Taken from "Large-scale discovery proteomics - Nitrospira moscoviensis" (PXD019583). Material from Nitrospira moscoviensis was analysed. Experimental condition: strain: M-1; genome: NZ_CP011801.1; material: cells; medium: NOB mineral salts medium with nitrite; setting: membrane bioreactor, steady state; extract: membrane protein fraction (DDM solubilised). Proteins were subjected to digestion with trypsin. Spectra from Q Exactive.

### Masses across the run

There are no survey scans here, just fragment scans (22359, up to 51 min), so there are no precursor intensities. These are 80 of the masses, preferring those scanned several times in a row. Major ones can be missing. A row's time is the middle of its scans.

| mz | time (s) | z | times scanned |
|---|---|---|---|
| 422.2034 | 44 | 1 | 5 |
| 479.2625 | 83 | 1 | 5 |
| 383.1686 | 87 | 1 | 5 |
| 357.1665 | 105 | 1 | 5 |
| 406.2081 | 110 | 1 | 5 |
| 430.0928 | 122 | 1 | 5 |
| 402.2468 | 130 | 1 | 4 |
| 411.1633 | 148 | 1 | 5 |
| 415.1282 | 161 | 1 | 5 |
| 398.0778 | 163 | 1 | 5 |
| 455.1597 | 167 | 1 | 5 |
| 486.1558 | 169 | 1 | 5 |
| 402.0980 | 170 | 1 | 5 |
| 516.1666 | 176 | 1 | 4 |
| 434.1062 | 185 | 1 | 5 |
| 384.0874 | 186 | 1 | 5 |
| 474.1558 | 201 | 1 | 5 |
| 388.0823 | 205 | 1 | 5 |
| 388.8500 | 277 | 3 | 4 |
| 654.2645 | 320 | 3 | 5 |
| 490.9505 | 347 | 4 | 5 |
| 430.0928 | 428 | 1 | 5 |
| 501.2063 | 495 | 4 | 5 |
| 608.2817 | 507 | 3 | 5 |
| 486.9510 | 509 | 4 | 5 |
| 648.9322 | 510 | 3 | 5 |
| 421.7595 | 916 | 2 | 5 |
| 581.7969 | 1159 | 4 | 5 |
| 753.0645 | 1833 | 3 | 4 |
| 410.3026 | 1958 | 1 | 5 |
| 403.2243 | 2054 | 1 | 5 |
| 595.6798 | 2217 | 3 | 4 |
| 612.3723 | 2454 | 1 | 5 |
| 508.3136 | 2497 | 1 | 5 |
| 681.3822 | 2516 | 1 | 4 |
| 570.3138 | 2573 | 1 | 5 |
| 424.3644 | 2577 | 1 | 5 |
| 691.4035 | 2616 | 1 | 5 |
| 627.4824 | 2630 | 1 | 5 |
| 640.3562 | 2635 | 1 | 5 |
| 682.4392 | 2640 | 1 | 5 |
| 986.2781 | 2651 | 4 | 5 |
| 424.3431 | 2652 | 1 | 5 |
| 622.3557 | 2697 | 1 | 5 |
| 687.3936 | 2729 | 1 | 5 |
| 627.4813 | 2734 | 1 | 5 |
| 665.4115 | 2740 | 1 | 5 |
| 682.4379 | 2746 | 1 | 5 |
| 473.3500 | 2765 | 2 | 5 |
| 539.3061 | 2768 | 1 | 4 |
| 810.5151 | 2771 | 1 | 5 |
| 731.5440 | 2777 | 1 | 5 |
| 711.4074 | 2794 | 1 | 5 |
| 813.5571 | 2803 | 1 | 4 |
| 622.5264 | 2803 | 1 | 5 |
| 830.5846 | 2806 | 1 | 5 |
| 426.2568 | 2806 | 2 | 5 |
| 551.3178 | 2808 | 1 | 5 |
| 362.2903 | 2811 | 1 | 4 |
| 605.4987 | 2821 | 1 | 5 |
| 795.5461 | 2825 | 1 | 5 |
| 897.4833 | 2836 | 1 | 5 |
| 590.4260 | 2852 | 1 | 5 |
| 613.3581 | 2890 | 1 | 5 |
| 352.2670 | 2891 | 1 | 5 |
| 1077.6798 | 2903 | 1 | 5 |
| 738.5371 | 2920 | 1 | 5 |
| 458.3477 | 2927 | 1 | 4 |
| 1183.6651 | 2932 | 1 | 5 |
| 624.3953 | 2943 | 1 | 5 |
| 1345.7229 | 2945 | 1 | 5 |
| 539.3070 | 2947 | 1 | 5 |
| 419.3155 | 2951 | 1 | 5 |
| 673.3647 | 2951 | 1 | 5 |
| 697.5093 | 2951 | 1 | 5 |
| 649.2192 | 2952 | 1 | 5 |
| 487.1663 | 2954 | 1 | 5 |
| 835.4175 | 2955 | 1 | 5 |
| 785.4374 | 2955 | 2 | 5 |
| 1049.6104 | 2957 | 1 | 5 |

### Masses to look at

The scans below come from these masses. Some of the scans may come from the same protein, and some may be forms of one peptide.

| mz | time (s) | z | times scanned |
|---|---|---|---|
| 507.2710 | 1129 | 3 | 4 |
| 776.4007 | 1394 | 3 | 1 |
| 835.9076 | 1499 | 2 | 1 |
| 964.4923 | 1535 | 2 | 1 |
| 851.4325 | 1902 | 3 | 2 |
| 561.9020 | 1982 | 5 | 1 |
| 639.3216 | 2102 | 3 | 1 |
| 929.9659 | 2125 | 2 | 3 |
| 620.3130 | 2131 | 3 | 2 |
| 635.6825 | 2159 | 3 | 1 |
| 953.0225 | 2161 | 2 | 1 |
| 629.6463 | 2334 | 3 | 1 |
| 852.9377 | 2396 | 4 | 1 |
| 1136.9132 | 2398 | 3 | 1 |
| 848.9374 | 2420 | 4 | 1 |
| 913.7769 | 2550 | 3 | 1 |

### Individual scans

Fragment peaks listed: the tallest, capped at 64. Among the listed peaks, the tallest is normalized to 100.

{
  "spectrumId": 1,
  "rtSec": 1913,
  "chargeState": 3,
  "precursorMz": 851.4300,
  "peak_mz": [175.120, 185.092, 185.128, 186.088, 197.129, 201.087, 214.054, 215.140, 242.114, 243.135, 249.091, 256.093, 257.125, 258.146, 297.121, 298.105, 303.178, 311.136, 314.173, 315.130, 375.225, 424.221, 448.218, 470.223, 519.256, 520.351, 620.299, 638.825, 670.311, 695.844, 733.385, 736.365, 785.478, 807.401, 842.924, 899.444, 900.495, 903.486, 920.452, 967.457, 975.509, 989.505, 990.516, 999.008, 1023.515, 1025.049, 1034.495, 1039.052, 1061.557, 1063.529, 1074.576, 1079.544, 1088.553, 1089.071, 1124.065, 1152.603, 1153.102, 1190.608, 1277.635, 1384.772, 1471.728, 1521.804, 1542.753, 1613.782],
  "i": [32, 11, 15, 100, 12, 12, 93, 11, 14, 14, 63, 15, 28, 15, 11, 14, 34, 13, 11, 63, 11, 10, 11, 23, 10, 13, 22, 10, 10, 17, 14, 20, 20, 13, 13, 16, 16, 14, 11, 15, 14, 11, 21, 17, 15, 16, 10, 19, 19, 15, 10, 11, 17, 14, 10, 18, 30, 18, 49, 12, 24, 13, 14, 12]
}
Fragment annotation:
520.351 y4+
785.478 y6+ +HQ
900.495 y7+ +D
1384.772 y11+
1521.804 y12+ +H
975.509 y16++
1152.603 y20++
249.091 b2+ +TM[+15.9949]
185.092 b2-CH4SO+
1153.102 y20++ M+1
Matches:
1. TM[+15.9949]PGSLDEALHNLEKDHQFLLK	0.90
From: Glutamine synthetase (glnA, A0A0K2G9R8)

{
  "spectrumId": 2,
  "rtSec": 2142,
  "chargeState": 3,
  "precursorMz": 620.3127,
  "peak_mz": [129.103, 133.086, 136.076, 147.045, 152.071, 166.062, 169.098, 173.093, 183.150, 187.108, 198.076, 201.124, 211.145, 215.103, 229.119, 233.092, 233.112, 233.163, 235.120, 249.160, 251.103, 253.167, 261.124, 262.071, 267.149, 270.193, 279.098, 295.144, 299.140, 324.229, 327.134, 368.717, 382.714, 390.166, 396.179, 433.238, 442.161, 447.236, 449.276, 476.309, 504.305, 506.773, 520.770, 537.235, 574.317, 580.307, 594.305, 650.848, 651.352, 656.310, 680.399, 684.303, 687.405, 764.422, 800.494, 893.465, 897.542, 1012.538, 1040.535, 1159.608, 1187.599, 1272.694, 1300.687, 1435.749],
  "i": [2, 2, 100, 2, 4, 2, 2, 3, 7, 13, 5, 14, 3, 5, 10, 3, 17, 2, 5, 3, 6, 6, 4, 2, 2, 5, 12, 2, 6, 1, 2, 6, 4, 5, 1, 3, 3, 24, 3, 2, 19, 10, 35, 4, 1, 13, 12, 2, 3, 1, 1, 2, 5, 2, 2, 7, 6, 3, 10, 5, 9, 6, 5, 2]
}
Fragment annotation:
233.112 y2+ +DV
396.179 y3+ +Y
270.193 b2+ +LR
504.305 b4+ +PH
764.422 b6+ +PY
382.714 b6++
893.465 b7+ +E
447.236 b7++
1040.535 b8+ +F
520.770 b8++
1187.599 b9+ +F
594.305 b9++
1300.687 b10+ +L
650.848 b10++
215.103 y2-H2O+
253.167 b2-NH3+
476.309 a4+
1012.538 a8+
1159.608 a9+
1272.694 a10+
235.120 int PH
251.103 int YD-CO
261.124 int PY
267.149 int FF-CO
279.098 int YD
295.144 int FF
299.140 int YY-CO
327.134 int YY
390.166 int PYE
442.161 int YYD
537.235 int PYEF
684.303 int PYEFF
136.076 immonium Y
651.352 b10++ M+1
Matches:
1. LRPHPYEFFLYYDV	0.99
From: Glutamine synthetase (glnA, A0A0K2G9R8)
Probable co-eluting peptide: DLLPILEQVAK/2 at m/z 619.87, with b2+ 229.119, y5+ 574.317, y6+ 687.405, y7+ 800.494, y8+ 897.542

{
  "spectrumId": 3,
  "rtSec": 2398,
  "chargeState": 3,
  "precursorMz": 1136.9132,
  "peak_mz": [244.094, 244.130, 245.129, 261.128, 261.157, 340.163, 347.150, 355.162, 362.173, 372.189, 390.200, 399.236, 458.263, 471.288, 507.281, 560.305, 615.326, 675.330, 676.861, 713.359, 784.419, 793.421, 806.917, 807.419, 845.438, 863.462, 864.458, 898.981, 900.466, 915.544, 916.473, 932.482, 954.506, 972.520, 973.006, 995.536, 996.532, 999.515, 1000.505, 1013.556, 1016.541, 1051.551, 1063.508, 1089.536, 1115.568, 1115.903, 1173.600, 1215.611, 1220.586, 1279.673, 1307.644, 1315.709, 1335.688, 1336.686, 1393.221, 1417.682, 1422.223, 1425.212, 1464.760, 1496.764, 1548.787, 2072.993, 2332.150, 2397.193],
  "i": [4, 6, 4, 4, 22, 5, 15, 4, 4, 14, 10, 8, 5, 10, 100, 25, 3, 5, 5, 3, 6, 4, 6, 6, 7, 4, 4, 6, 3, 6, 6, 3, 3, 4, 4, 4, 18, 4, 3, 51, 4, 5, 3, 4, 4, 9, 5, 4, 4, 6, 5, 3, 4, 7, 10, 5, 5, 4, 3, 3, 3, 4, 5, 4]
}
Fragment annotation:
261.157 y2+ +NK
390.200 y3+ +E
560.305 y5+ +GI
675.330 y6+ +D
845.438 y8+ +GL
916.473 y9+ +A
1063.508 y10+ +M[+15.9949]
1307.644 y12+ +ML
399.236 b3+ +RIE
1013.556 b8+
507.281 b8++
676.861 b12++
806.917 b14++ +PY
863.462 b15++ +L
898.981 b16++ +A
972.520 b17++ +F
1051.551 b19++ +SA
1173.600 b21++ +ML
1425.212 b26++
244.130 y2-NH3+
372.189 y3-H2O+
999.515 y10-CH4SO+
1548.787 y15-CH4SO+
1496.764 y28-H2O++
995.536 b8-H2O+
996.532 b8-NH3+
1335.688 b12-NH3+
244.094 int EN
245.129 int FP
261.128 int LM[+15.9949]
340.163 int PGAN
807.419 b14++ M+1
1336.686 b12-NH3+ M+1
Matches:
1. RIEVRFPDPGANPYLAFSAMLM[+15.9949]AGLDGIENK	0.98
From: Glutamine synthetase (glnA, A0A0K2G9R8)

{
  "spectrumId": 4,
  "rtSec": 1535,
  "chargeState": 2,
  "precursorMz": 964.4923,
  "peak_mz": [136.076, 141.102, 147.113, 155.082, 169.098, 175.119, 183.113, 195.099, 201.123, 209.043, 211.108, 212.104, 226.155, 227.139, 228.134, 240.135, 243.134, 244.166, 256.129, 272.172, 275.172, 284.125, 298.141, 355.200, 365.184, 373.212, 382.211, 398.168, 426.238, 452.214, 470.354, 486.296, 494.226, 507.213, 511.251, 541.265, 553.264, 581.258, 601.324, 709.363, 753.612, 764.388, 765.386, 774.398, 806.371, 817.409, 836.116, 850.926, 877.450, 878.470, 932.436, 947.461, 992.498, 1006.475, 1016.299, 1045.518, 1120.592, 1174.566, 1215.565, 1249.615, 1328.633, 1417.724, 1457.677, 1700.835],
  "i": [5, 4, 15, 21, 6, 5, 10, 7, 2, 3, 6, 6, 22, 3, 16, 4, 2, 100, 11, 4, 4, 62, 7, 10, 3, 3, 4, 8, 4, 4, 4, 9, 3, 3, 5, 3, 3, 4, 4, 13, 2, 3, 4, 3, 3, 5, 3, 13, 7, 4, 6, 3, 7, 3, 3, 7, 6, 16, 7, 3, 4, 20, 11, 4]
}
Fragment annotation:
147.113 y1+ +K
244.166 y2+ +P
373.212 y3+ +E
486.296 y4+ +L
601.324 y5+ +D
764.388 y6+ +Y
992.498 y8+ +DL
1120.592 y9+ +K
1249.615 y10+ +E
1417.724 y12+ +PA
709.363 y12++
1700.835 y15+ +PGE
850.926 y15++
228.134 b2+ +IN
382.211 b4+ +PG
511.251 b5+ +E
226.155 y2-H2O+
227.139 y2-NH3+
355.200 y3-H2O+
765.386 y13-NH3++
211.108 b2-NH3+
365.184 b4-NH3+
494.226 b5-NH3+
141.102 int PA-CO
155.082 int PG
169.098 int PA
212.104 int NP
243.134 int LE
284.125 int PGE
298.141 int EPA
398.168 int NPGE
426.238 int PAEK
452.214 int PGEPA
507.213 int DLYD
541.265 int PAEKD
581.258 int PGEPAE
136.076 immonium Y
Matches:
1. INPGEPAEKDLYDLEPK	0.99
From: Glutamine synthetase (glnA, A0A0K2G9R8)

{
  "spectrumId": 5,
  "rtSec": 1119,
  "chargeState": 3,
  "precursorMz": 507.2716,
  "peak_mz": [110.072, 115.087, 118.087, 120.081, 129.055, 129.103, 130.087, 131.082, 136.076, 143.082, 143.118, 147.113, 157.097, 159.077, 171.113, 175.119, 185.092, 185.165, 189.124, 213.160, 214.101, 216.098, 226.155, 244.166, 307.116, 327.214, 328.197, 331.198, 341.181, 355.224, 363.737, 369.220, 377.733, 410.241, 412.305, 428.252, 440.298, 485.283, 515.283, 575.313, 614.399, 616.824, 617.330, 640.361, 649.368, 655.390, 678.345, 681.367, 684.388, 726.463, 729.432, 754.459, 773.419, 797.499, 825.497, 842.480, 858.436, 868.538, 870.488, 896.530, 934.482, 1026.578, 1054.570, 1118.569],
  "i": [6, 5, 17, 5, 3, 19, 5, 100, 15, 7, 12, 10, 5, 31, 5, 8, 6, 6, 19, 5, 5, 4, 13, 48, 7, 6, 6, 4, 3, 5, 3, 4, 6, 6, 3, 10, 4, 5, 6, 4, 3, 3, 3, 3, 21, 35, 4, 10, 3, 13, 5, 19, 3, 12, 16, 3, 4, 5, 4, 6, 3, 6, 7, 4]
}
Fragment annotation:
147.113 y1+ +K
244.166 y2+ +P
331.198 y3+ +S
428.252 y4+ +P
515.283 y5+ +S
678.345 y6+ +Y
681.367 y12++
159.077 b2+ +SA
216.098 b3+ +G
485.283 b5+ +IR
129.103 y1-H2O+
130.087 y1-NH3+
226.155 y2-H2O+
157.097 y3-H2O++
410.241 y4-H2O+
858.436 y8-CH4SO+
649.368 y12-CH4SO++
131.082 a2+
143.118 int GI-CO
171.113 int GI
185.092 int SP
327.214 int GIR
440.298 int GIRI
136.076 immonium Y
Matches:
1. SAGIRIPM[+15.9949]YSPSPK	0.99
From: Glutamine synthetase (glnA, A0A0K2G9R8)

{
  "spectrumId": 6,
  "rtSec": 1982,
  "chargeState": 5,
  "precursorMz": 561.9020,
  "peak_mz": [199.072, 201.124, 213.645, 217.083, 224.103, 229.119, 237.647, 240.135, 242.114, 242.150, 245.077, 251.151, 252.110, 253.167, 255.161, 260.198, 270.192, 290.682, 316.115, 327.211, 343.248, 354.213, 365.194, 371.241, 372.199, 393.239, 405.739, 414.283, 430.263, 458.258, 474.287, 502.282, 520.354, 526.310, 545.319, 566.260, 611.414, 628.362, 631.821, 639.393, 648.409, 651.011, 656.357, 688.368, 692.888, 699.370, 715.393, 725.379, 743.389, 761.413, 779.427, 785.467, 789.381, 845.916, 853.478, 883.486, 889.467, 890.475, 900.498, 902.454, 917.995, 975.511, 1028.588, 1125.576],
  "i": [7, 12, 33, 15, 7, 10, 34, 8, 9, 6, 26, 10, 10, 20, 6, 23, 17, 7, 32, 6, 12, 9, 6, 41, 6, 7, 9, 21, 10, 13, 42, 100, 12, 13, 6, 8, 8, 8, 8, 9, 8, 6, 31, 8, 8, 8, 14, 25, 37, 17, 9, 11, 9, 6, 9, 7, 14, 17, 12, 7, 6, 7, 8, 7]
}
Relative to scan 1, this peptide measures about 253.21 Da heavier. The peaks in common include that scan's y4+, y6+, y7+ and y16++.
Fragment annotation:
260.198 y2+ +LK
520.354 y4+ +FL
648.409 y5+ +Q
785.467 y6+ +H
393.239 y6++
900.498 y7+ +D
1028.588 y8+ +K
692.888 y11++ +NLE
761.413 y12++ +H
853.478 y14++ +AL
917.995 y15++ +E
975.511 y16++ +D
688.368 y17+++ +L
270.192 b2+ +IR
371.241 b3+ +T
502.282 b4+ +M
656.357 b6+ +PG
743.389 b7+ +S
372.199 b7++
253.167 b2-NH3+
354.213 b3-NH3+
725.379 b7-H2O+
343.248 a3+
474.287 a4+
628.362 a6+
715.393 a7+
201.124 int SL
217.083 int DE-CO
224.103 int PGS-H2O
229.119 int LD
242.114 int PGS
245.077 int DE
251.151 int LH
252.110 int HN
316.115 int DEA
365.194 int LHN
Matches:
1. IRTMPGSLDEALHNLEKDHQFLLK	0.99
From: Glutamine synthetase (glnA, A0A0K2G9R8)

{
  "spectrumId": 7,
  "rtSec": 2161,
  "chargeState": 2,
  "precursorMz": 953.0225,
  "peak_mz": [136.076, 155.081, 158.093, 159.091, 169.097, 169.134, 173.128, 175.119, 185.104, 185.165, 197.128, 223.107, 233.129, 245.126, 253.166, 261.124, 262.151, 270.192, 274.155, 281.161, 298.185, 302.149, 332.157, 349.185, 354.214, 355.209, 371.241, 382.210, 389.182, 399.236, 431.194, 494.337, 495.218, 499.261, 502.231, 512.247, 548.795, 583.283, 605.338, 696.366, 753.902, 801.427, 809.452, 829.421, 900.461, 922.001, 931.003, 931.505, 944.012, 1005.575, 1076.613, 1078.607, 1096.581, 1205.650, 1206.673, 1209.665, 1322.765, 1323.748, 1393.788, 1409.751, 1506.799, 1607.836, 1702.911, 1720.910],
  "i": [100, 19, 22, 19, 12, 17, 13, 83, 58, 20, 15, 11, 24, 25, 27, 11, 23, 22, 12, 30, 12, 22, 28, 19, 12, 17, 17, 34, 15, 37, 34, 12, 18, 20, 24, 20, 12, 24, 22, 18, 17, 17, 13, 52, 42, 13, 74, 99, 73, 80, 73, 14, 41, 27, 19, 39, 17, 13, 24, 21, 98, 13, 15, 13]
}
Fragment annotation:
175.119 y1+ +R
262.151 y2+ +S
349.185 y3+ +S
512.247 y4+ +Y
583.283 y5+ +A
696.366 y6+ +L
809.452 y7+ +L
1005.575 y9+ +PV
1076.613 y10+ +A
1205.650 y11+ +E
1409.751 y13+ +GF
1506.799 y14+ +P
753.902 y14++
1607.836 y15+ +T
185.104 b1+ +[+27.9949]-R
298.185 b2+ +L
399.236 b3+ +T
829.421 b7+
900.461 b8+ +A
499.261 b9++ +P
1096.581 b10+ +V
548.795 b10++
1209.665 b11+ +L
605.338 b11++
1393.788 b13+ +LA
158.093 y1-NH3+
245.126 y2-NH3+
332.157 y3-NH3+
495.218 y4-NH3+
1702.911 y16-H2O+
281.161 b2-NH3+
382.210 b3-NH3+
270.192 a2+
371.241 a3+
801.427 a7+
944.012 p-H2O++
155.081 int PG
169.097 int AP
169.134 int PV-CO
197.128 int PV
302.149 int PGF
431.194 int PGFE
494.337 int PVLLA
502.231 int PGFEA
136.076 immonium Y
Matches:
1. [+27.9949]-RLTPGFEAPVLLAYSSR	0.90
From: Glutamine synthetase (glnA, A0A0K2G9R8)

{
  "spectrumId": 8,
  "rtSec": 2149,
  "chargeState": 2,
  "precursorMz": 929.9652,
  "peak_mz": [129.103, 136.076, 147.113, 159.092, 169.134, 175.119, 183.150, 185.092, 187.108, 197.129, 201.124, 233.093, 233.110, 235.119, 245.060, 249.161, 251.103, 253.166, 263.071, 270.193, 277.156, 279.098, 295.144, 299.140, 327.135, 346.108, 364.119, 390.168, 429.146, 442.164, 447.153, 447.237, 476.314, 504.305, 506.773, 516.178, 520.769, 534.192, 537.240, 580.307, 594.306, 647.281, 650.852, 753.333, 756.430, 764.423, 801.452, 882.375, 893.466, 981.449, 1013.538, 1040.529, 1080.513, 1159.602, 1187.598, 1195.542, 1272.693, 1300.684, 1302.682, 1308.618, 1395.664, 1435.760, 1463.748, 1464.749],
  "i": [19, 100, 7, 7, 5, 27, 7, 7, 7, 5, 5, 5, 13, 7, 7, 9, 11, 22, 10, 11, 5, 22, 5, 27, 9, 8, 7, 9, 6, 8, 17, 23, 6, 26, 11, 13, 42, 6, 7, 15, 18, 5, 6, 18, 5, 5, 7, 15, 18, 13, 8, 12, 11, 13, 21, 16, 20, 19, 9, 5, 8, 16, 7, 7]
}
The same neutral mass as scan 2, in a different charge state and at about the same time. Recurring here: scan 2's b7++, b8+, b8++, b9+, b9++, b10+, b10++ and y2+.
Fragment annotation:
233.110 y2+ +DV
270.193 b2+ +LR
504.305 b4+ +PH
764.423 b6+ +PY
893.466 b7+ +E
447.237 b7++
1040.529 b8+ +F
520.769 b8++
1187.598 b9+ +F
594.306 b9++
1300.684 b10+ +L
650.852 b10++
1463.748 b11+ +Y
253.166 b2-NH3+
1159.602 a9+
1272.693 a10+
1435.760 a11+
235.119 int PH
249.161 int LY-CO
251.103 int YD-CO
277.156 int LY
279.098 int YD
295.144 int FF
299.140 int YY-CO
327.135 int YY
390.168 int PYE
442.164 int YYD
136.076 immonium Y
1464.749 b11+ M+1
Matches:
1. LRPHPYEFFLYYDV	0.99
From: Glutamine synthetase (glnA, A0A0K2G9R8)

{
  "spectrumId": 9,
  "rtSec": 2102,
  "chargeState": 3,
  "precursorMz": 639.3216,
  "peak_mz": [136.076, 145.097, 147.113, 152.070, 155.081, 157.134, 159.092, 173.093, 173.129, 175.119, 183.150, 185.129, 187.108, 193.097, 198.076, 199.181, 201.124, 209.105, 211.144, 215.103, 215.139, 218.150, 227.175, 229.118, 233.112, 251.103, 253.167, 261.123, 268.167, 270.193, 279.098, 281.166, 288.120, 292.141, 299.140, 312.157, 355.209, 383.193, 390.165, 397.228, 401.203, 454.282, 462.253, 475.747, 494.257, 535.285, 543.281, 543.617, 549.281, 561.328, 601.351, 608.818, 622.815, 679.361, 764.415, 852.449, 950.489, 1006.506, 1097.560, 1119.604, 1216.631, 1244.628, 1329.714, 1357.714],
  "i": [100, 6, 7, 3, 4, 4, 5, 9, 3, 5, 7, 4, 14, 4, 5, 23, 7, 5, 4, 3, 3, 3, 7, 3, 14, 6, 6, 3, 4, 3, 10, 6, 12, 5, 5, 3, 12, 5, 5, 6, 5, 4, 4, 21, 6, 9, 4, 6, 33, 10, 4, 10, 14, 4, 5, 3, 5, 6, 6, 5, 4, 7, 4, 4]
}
Fragment annotation:
233.112 y2+ +DV
270.193 b2+ +LR
561.328 b4+ +PH[+57.0215]
281.166 b4++
950.489 b7+ +PYE
475.747 b7++
1097.560 b8+ +F
549.281 b8++
1244.628 b9+ +F
622.815 b9++
1357.714 b10+ +L
679.361 b10++
215.103 y2-H2O+
253.167 b2-NH3+
175.119 b3-H2O++
1216.631 a9+
1329.714 a10+
251.103 int YD-CO
261.123 int PY
279.098 int YD
292.141 int PH[+57.0215]
390.165 int PYE
136.076 immonium Y
Matches:
1. LRPH[+57.0215]PYEFFLYYDV	0.35
From: Glutamine synthetase (glnA, A0A0K2G9R8), if the peptide is right

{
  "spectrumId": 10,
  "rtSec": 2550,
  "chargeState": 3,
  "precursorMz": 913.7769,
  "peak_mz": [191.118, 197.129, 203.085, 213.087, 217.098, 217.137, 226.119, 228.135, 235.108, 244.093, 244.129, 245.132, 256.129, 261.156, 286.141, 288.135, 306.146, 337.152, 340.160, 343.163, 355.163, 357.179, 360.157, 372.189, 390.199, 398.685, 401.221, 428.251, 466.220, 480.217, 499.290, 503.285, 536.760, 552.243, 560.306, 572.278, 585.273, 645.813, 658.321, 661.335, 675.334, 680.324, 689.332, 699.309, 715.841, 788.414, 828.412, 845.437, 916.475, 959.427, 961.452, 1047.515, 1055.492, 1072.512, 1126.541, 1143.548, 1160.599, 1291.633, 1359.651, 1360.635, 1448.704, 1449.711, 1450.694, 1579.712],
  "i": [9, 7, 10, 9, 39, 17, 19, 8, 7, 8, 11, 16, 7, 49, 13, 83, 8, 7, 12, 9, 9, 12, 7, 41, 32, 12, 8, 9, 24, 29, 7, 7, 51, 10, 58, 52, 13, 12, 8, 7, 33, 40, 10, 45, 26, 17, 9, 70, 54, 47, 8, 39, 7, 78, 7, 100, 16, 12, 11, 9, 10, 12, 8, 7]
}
Against scan 3, this peptide measures about 669.41 Da lighter. The peaks in common include that scan's y2+, y3+, y5+, y6+, y8+ and y9+.
Fragment annotation:
261.156 y2+ +NK
390.199 y3+ +E
503.285 y4+ +I
560.306 y5+ +G
675.334 y6+ +D
788.414 y7+ +L
845.437 y8+ +G
916.475 y9+ +A
1047.515 y10+ +M
1160.599 y11+ +L
1291.633 y12+ +M
1449.711 y14+ +SA
245.132 b2+ +FP
360.157 b3+ +D
585.273 b6+ +PGA
699.309 b7+ +N
959.427 b9+ +PY
1072.512 b10+ +L
1143.548 b11+ +A
1448.704 b14+ +FSA
1579.712 b15+ +M
244.129 y2-NH3+
372.189 y3-H2O+
828.412 y8-NH3+
1055.492 b10-NH3+
1359.651 b13-H2O+
1360.635 b13-NH3+
217.137 a2+
203.085 int AM
213.087 int PD
217.098 int FS-H2O
226.119 int PGA
235.108 int FS
244.093 int EN
286.141 int GLD
288.135 int AFS-H2O
306.146 int AFS
340.160 int PGAN
343.163 int GLDG
357.179 int IEN
552.243 int PDPGAN
Matches:
1. FPDPGANPYLAFSAMLMAGLDGIENK	0.90
2. PFDPGANPYLAFSAMLMAGLDGIENK	0.05
From: Glutamine synthetase (glnA, A0A0K2G9R8)

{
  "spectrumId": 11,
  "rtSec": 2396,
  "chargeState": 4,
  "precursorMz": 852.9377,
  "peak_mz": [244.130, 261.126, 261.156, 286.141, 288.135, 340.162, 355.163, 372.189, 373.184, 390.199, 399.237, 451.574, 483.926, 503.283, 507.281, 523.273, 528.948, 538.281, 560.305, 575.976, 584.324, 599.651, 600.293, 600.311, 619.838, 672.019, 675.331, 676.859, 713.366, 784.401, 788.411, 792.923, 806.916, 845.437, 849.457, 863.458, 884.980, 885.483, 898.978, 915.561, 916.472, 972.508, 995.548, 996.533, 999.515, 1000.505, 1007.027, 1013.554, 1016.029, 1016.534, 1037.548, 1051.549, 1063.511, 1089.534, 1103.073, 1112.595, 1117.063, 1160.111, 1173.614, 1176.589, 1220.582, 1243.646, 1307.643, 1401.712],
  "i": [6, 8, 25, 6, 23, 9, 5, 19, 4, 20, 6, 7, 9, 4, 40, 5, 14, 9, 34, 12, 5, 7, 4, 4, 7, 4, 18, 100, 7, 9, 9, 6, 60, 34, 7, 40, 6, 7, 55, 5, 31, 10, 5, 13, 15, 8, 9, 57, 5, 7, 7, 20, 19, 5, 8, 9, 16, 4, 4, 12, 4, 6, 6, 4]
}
The same neutral mass as scan 3, at another charge and at about the same time. The peaks in common include scan 3's y2+, y3+, y5+, y6+, y8+, y9+, y10+ and y12+.
Fragment annotation:
261.156 y2+ +NK
390.199 y3+ +E
503.283 y4+ +I
560.305 y5+ +G
675.331 y6+ +D
788.411 y7+ +L
845.437 y8+ +G
916.472 y9+ +A
1063.511 y10+ +M[+15.9949]
1176.589 y11+ +L
1307.643 y12+ +M
399.237 b3+ +RIE
1013.554 b8+
507.281 b8++
584.324 b10++ +PG
619.838 b11++ +A
676.859 b12++ +N
451.574 b12+++
483.926 b13+++ +P
806.916 b14++ +Y
538.281 b14+++
863.458 b15++ +L
575.976 b15+++
898.978 b16++ +A
599.651 b16+++
972.508 b17++ +F
1016.029 b18++ +S
1051.549 b19++ +A
1117.063 b20++ +M
1173.614 b21++ +L
244.130 y2-NH3+
372.189 y3-H2O+
999.515 y10-CH4SO+
1112.595 y11-CH4SO+
1243.646 y12-CH4SO+
1401.712 y14-CH4SO+
995.548 b8-H2O+
996.533 b8-NH3+
1007.027 b18-H2O++
261.126 int PY
286.141 int GLD
340.162 int PGAN
1016.534 b18++ M+1
Matches:
1. RIEVRFPDPGANPYLAFSAMLM[+15.9949]AGLDGIENK	0.99
From: Glutamine synthetase (glnA, A0A0K2G9R8)

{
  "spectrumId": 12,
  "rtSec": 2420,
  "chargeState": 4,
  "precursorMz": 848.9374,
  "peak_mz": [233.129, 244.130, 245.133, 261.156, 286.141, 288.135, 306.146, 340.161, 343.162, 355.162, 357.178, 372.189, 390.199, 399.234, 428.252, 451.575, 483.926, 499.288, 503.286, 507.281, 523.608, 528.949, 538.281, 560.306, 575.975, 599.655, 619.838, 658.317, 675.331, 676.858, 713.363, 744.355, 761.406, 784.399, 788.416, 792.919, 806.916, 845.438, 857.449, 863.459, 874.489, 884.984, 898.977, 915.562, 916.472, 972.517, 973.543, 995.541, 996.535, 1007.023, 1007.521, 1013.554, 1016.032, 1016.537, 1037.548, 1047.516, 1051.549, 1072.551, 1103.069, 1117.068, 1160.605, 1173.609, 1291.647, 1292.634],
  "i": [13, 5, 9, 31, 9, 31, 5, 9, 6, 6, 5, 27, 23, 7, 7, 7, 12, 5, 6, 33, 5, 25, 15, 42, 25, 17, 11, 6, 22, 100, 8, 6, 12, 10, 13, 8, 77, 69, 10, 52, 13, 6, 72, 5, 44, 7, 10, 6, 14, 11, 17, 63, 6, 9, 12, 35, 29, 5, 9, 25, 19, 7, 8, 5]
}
Compared with scan 3, this peptide measures about 16.00 Da lighter. Shared peaks include that scan's b19++, b21++, y2+, y3+, y5+, y6+, y8+ and y9+. Moved by the same mass: scan 3's y10+ to 1047.516, y12+ to 1291.647.
Fragment annotation:
261.156 y2+ +NK
390.199 y3+ +E
503.286 y4+ +I
560.306 y5+ +G
675.331 y6+ +D
788.416 y7+ +L
845.438 y8+ +G
916.472 y9+ +A
1047.516 y10+ +M
1160.605 y11+ +L
1291.647 y12+ +M
399.234 b3+ +RIE
1013.554 b8+
507.281 b8++
619.838 b11++ +PGA
676.858 b12++ +N
451.575 b12+++
483.926 b13+++ +P
806.916 b14++ +Y
538.281 b14+++
863.459 b15++ +L
575.975 b15+++
898.977 b16++ +A
599.655 b16+++
972.517 b17++ +F
1016.032 b18++ +S
1051.549 b19++ +A
1117.068 b20++ +M
1173.609 b21++ +L
244.130 y2-NH3+
372.189 y3-H2O+
995.541 b8-H2O+
996.535 b8-NH3+
1007.023 b18-H2O++
1007.521 b18-NH3++
245.133 int ML
286.141 int GLD
288.135 int AFS-H2O
306.146 int AFS
340.161 int PGAN
343.162 int GLDG
357.178 int IEN
1016.537 b18++ M+1
Matches:
1. RIEVRFPDPGANPYLAFSAMLMAGLDGIENK	0.99
From: Glutamine synthetase (glnA, A0A0K2G9R8)

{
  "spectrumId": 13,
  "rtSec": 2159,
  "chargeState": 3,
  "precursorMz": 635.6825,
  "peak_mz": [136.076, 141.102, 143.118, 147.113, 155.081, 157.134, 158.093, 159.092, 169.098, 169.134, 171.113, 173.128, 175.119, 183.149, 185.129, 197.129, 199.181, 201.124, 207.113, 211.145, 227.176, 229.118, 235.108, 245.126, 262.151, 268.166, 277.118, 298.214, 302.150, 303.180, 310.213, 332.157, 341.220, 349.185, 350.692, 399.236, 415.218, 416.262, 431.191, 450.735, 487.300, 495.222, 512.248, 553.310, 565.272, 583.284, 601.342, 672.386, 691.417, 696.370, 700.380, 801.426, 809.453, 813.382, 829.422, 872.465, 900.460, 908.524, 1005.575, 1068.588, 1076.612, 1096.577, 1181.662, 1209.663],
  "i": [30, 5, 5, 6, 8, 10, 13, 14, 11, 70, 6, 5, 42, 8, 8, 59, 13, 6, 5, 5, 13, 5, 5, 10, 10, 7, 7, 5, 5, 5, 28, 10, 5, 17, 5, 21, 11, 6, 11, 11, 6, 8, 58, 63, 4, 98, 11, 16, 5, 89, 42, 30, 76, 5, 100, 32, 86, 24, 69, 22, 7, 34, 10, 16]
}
The same neutral mass as scan 7, at another charge and at about the same time. Recurring here: scan 7's y2+, y3+, y4+, y5+, y6+, y7+, y9+ and y10+.
Fragment annotation:
175.119 y1+ +R
262.151 y2+ +S
349.185 y3+ +S
512.248 y4+ +Y
583.284 y5+ +A
696.370 y6+ +L
809.453 y7+ +L
908.524 y8+ +V
1005.575 y9+ +P
1076.612 y10+ +A
399.236 b3+ +[+27.9949]-RLT
553.310 b5+ +PG
700.380 b6+ +F
350.692 b6++
829.422 b7+ +E
415.218 b7++
900.460 b8+ +A
450.735 b8++
1096.577 b10+ +PV
1209.663 b11+ +L
158.093 y1-NH3+
245.126 y2-NH3+
332.157 y3-NH3+
495.222 y4-NH3+
565.272 y5-H2O+
672.386 a6+
801.426 a7+
872.465 a8+
1068.588 a10+
141.102 int AP-CO
155.081 int PG
157.134 int LA-CO
169.098 int AP
169.134 int PV-CO
185.129 int LA
197.129 int PV
199.181 int LL-CO
207.113 int AY-CO
227.176 int LL
235.108 int AY
268.166 int APV
277.118 int FE
298.214 int LLA
302.150 int PGF
310.213 int PVL
431.191 int PGFE
136.076 immonium Y
Matches:
1. [+27.9949]-RLTPGFEAPVLLAYSSR	0.85
From: Glutamine synthetase (glnA, A0A0K2G9R8)

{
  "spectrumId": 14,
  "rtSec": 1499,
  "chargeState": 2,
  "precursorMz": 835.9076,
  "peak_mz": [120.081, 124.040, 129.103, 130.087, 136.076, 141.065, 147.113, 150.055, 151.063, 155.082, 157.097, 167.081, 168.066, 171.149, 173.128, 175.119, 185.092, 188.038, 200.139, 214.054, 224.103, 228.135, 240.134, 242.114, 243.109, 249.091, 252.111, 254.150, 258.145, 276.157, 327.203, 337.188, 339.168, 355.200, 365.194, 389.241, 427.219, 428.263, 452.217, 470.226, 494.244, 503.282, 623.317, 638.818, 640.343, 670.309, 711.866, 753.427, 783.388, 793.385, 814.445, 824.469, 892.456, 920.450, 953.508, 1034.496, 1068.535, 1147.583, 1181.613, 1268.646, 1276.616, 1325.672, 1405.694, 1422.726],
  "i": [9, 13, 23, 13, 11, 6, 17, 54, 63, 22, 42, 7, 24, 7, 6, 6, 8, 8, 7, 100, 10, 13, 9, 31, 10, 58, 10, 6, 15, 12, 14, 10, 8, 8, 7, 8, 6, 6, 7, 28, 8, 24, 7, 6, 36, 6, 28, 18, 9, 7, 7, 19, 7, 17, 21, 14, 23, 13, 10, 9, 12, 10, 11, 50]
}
Relative to scan 1, the neutral mass is about 881.47 Da lighter. Shared peaks include that scan's b2+. Shifted by that mass, divided by the ion's charge: that scan's y12+ to 640.343 (y5+ here), y20++ to 711.866 (y13++ here).
Fragment annotation:
147.113 y1+ +K
276.157 y2+ +E
389.241 y3+ +L
503.282 y4+ +N
640.343 y5+ +H
753.427 y6+ +L
824.469 y7+ +A
953.508 y8+ +E
1068.535 y9+ +D
1181.613 y10+ +L
1268.646 y11+ +S
1325.672 y12+ +G
1422.726 y13+ +P
711.866 y13++
249.091 b2+ +TM[+15.9949]
129.103 y1-H2O+
130.087 y1-NH3+
258.145 y2-H2O+
623.317 y5-NH3+
1405.694 y13-NH3+
185.092 b2-CH4SO+
339.168 b4-CH4SO+
224.103 int PGS-H2O
242.114 int PGS
355.200 int PGSL
365.194 int LHN
470.226 int PGSLD
Matches:
1. TM[+15.9949]PGSLDEALHNLEK	0.99
From: Glutamine synthetase (glnA, A0A0K2G9R8)

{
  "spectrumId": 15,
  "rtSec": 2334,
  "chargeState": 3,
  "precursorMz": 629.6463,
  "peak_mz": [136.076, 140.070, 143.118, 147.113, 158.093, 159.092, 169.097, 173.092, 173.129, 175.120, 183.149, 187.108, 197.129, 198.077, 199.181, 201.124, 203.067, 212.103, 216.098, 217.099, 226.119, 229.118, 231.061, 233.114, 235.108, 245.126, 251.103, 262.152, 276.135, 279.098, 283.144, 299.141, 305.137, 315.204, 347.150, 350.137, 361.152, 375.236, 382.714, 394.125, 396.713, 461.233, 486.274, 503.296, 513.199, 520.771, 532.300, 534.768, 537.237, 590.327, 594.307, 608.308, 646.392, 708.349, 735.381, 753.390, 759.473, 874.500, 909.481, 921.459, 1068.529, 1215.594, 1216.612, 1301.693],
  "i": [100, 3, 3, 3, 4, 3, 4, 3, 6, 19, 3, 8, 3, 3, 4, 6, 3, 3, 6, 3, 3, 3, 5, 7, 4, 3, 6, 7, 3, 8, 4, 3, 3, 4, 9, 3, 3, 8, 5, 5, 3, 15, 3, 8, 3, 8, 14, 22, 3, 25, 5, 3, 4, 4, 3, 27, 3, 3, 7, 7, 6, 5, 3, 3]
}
Fragment annotation:
233.114 y2+ +DV
532.300 b4+
396.713 b6++ +PY
921.459 b7+ +E
461.233 b7++
1068.529 b8+ +F
534.768 b8++
1215.594 b9+ +F
608.308 b9++
537.237 int PYEF
136.076 immonium Y
Matches:
1. [+27.9949]-LRPHPYEFFLYYDV	0.35
From: Glutamine synthetase (glnA, A0A0K2G9R8), if the peptide is right

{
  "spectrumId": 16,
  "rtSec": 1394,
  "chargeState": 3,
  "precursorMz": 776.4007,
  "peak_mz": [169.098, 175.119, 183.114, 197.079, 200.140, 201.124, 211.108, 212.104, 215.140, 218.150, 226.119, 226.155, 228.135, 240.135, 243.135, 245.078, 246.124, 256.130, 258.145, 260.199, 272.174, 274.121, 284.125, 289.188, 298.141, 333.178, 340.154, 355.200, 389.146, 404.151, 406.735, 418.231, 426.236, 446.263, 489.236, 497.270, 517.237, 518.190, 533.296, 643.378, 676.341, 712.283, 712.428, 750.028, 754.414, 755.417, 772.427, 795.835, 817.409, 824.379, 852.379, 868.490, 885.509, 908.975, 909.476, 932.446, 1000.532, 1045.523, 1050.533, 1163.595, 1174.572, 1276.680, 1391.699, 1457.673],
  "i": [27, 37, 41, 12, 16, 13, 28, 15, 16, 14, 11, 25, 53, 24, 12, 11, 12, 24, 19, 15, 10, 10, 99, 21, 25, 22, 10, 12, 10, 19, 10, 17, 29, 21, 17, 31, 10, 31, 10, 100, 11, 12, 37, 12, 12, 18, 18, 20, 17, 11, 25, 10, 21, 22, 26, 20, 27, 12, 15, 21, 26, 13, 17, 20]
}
Against scan 4, the neutral mass is about 399.21 Da heavier. Recurring here: that scan's b2+. Shifted by that mass: scan 4's y2+ to 643.378 (y6+ here), y3+ to 772.427 (y7+ here), y4+ to 885.509 (y8+ here), y5+ to 1000.532 (y9+ here), y6+ to 1163.595 (y10+ here).
Fragment annotation:
218.150 y2+ +AK
289.188 y3+ +A
418.231 y4+ +E
643.378 y6+ +PK
772.427 y7+ +E
885.509 y8+ +L
1000.532 y9+ +D
1163.595 y10+ +Y
1276.680 y11+ +L
1391.699 y12+ +D
908.975 y16++
1050.533 y19++ +PGE
228.135 b2+ +IN
201.124 y2-NH3+
754.414 y7-H2O+
211.108 b2-NH3+
200.140 a2+
284.125 int PGE
298.141 int EPA
355.200 int EPK
426.236 int PAEK
497.270 int PKEAA
909.476 y16++ M+1
Matches:
1. INPGEPAEKDLYDLEPKEAAK	0.99
From: Glutamine synthetase (glnA, A0A0K2G9R8)

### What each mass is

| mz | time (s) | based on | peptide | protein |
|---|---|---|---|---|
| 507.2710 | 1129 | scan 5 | SAGIRIPM[+15.9949]YSPSPK | glnA |
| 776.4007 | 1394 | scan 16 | INPGEPAEKDLYDLEPKEAAK | glnA |
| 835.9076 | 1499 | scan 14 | TM[+15.9949]PGSLDEALHNLEK | glnA |
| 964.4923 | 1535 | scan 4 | INPGEPAEKDLYDLEPK | glnA |
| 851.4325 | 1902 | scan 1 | TM[+15.9949]PGSLDEALHNLEKDHQFLLK | glnA |
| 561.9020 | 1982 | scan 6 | IRTMPGSLDEALHNLEKDHQFLLK | glnA |
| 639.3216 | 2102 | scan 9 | LRPH[+57.0215]PYEFFLYYDV (only a guess) | glnA, if the peptide is right |
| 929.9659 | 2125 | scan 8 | LRPHPYEFFLYYDV | glnA |
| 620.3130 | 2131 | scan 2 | LRPHPYEFFLYYDV | glnA |
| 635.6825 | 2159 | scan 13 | [+27.9949]-RLTPGFEAPVLLAYSSR | glnA |
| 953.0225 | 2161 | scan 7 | [+27.9949]-RLTPGFEAPVLLAYSSR | glnA |
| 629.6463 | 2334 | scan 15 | [+27.9949]-LRPHPYEFFLYYDV (only a guess) | glnA, if the peptide is right |
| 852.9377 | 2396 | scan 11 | RIEVRFPDPGANPYLAFSAMLM[+15.9949]AGLDGIENK | glnA |
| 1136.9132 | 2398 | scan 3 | RIEVRFPDPGANPYLAFSAMLM[+15.9949]AGLDGIENK | glnA |
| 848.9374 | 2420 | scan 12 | RIEVRFPDPGANPYLAFSAMLMAGLDGIENK | glnA |
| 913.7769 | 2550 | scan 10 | FPDPGANPYLAFSAMLMAGLDGIENK | glnA |

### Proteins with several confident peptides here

- Scans 1, 2, 3, 4, 5, 6, 7, 8, 10, 11, 12, 13, 14 and 16: 10 peptides of Glutamine synthetase (glnA, A0A0K2G9R8). These scans cover residues 320-336, 339-352, 355-430 and 456-469 of its 469 residues. Scans 9 and 15 may belong here too.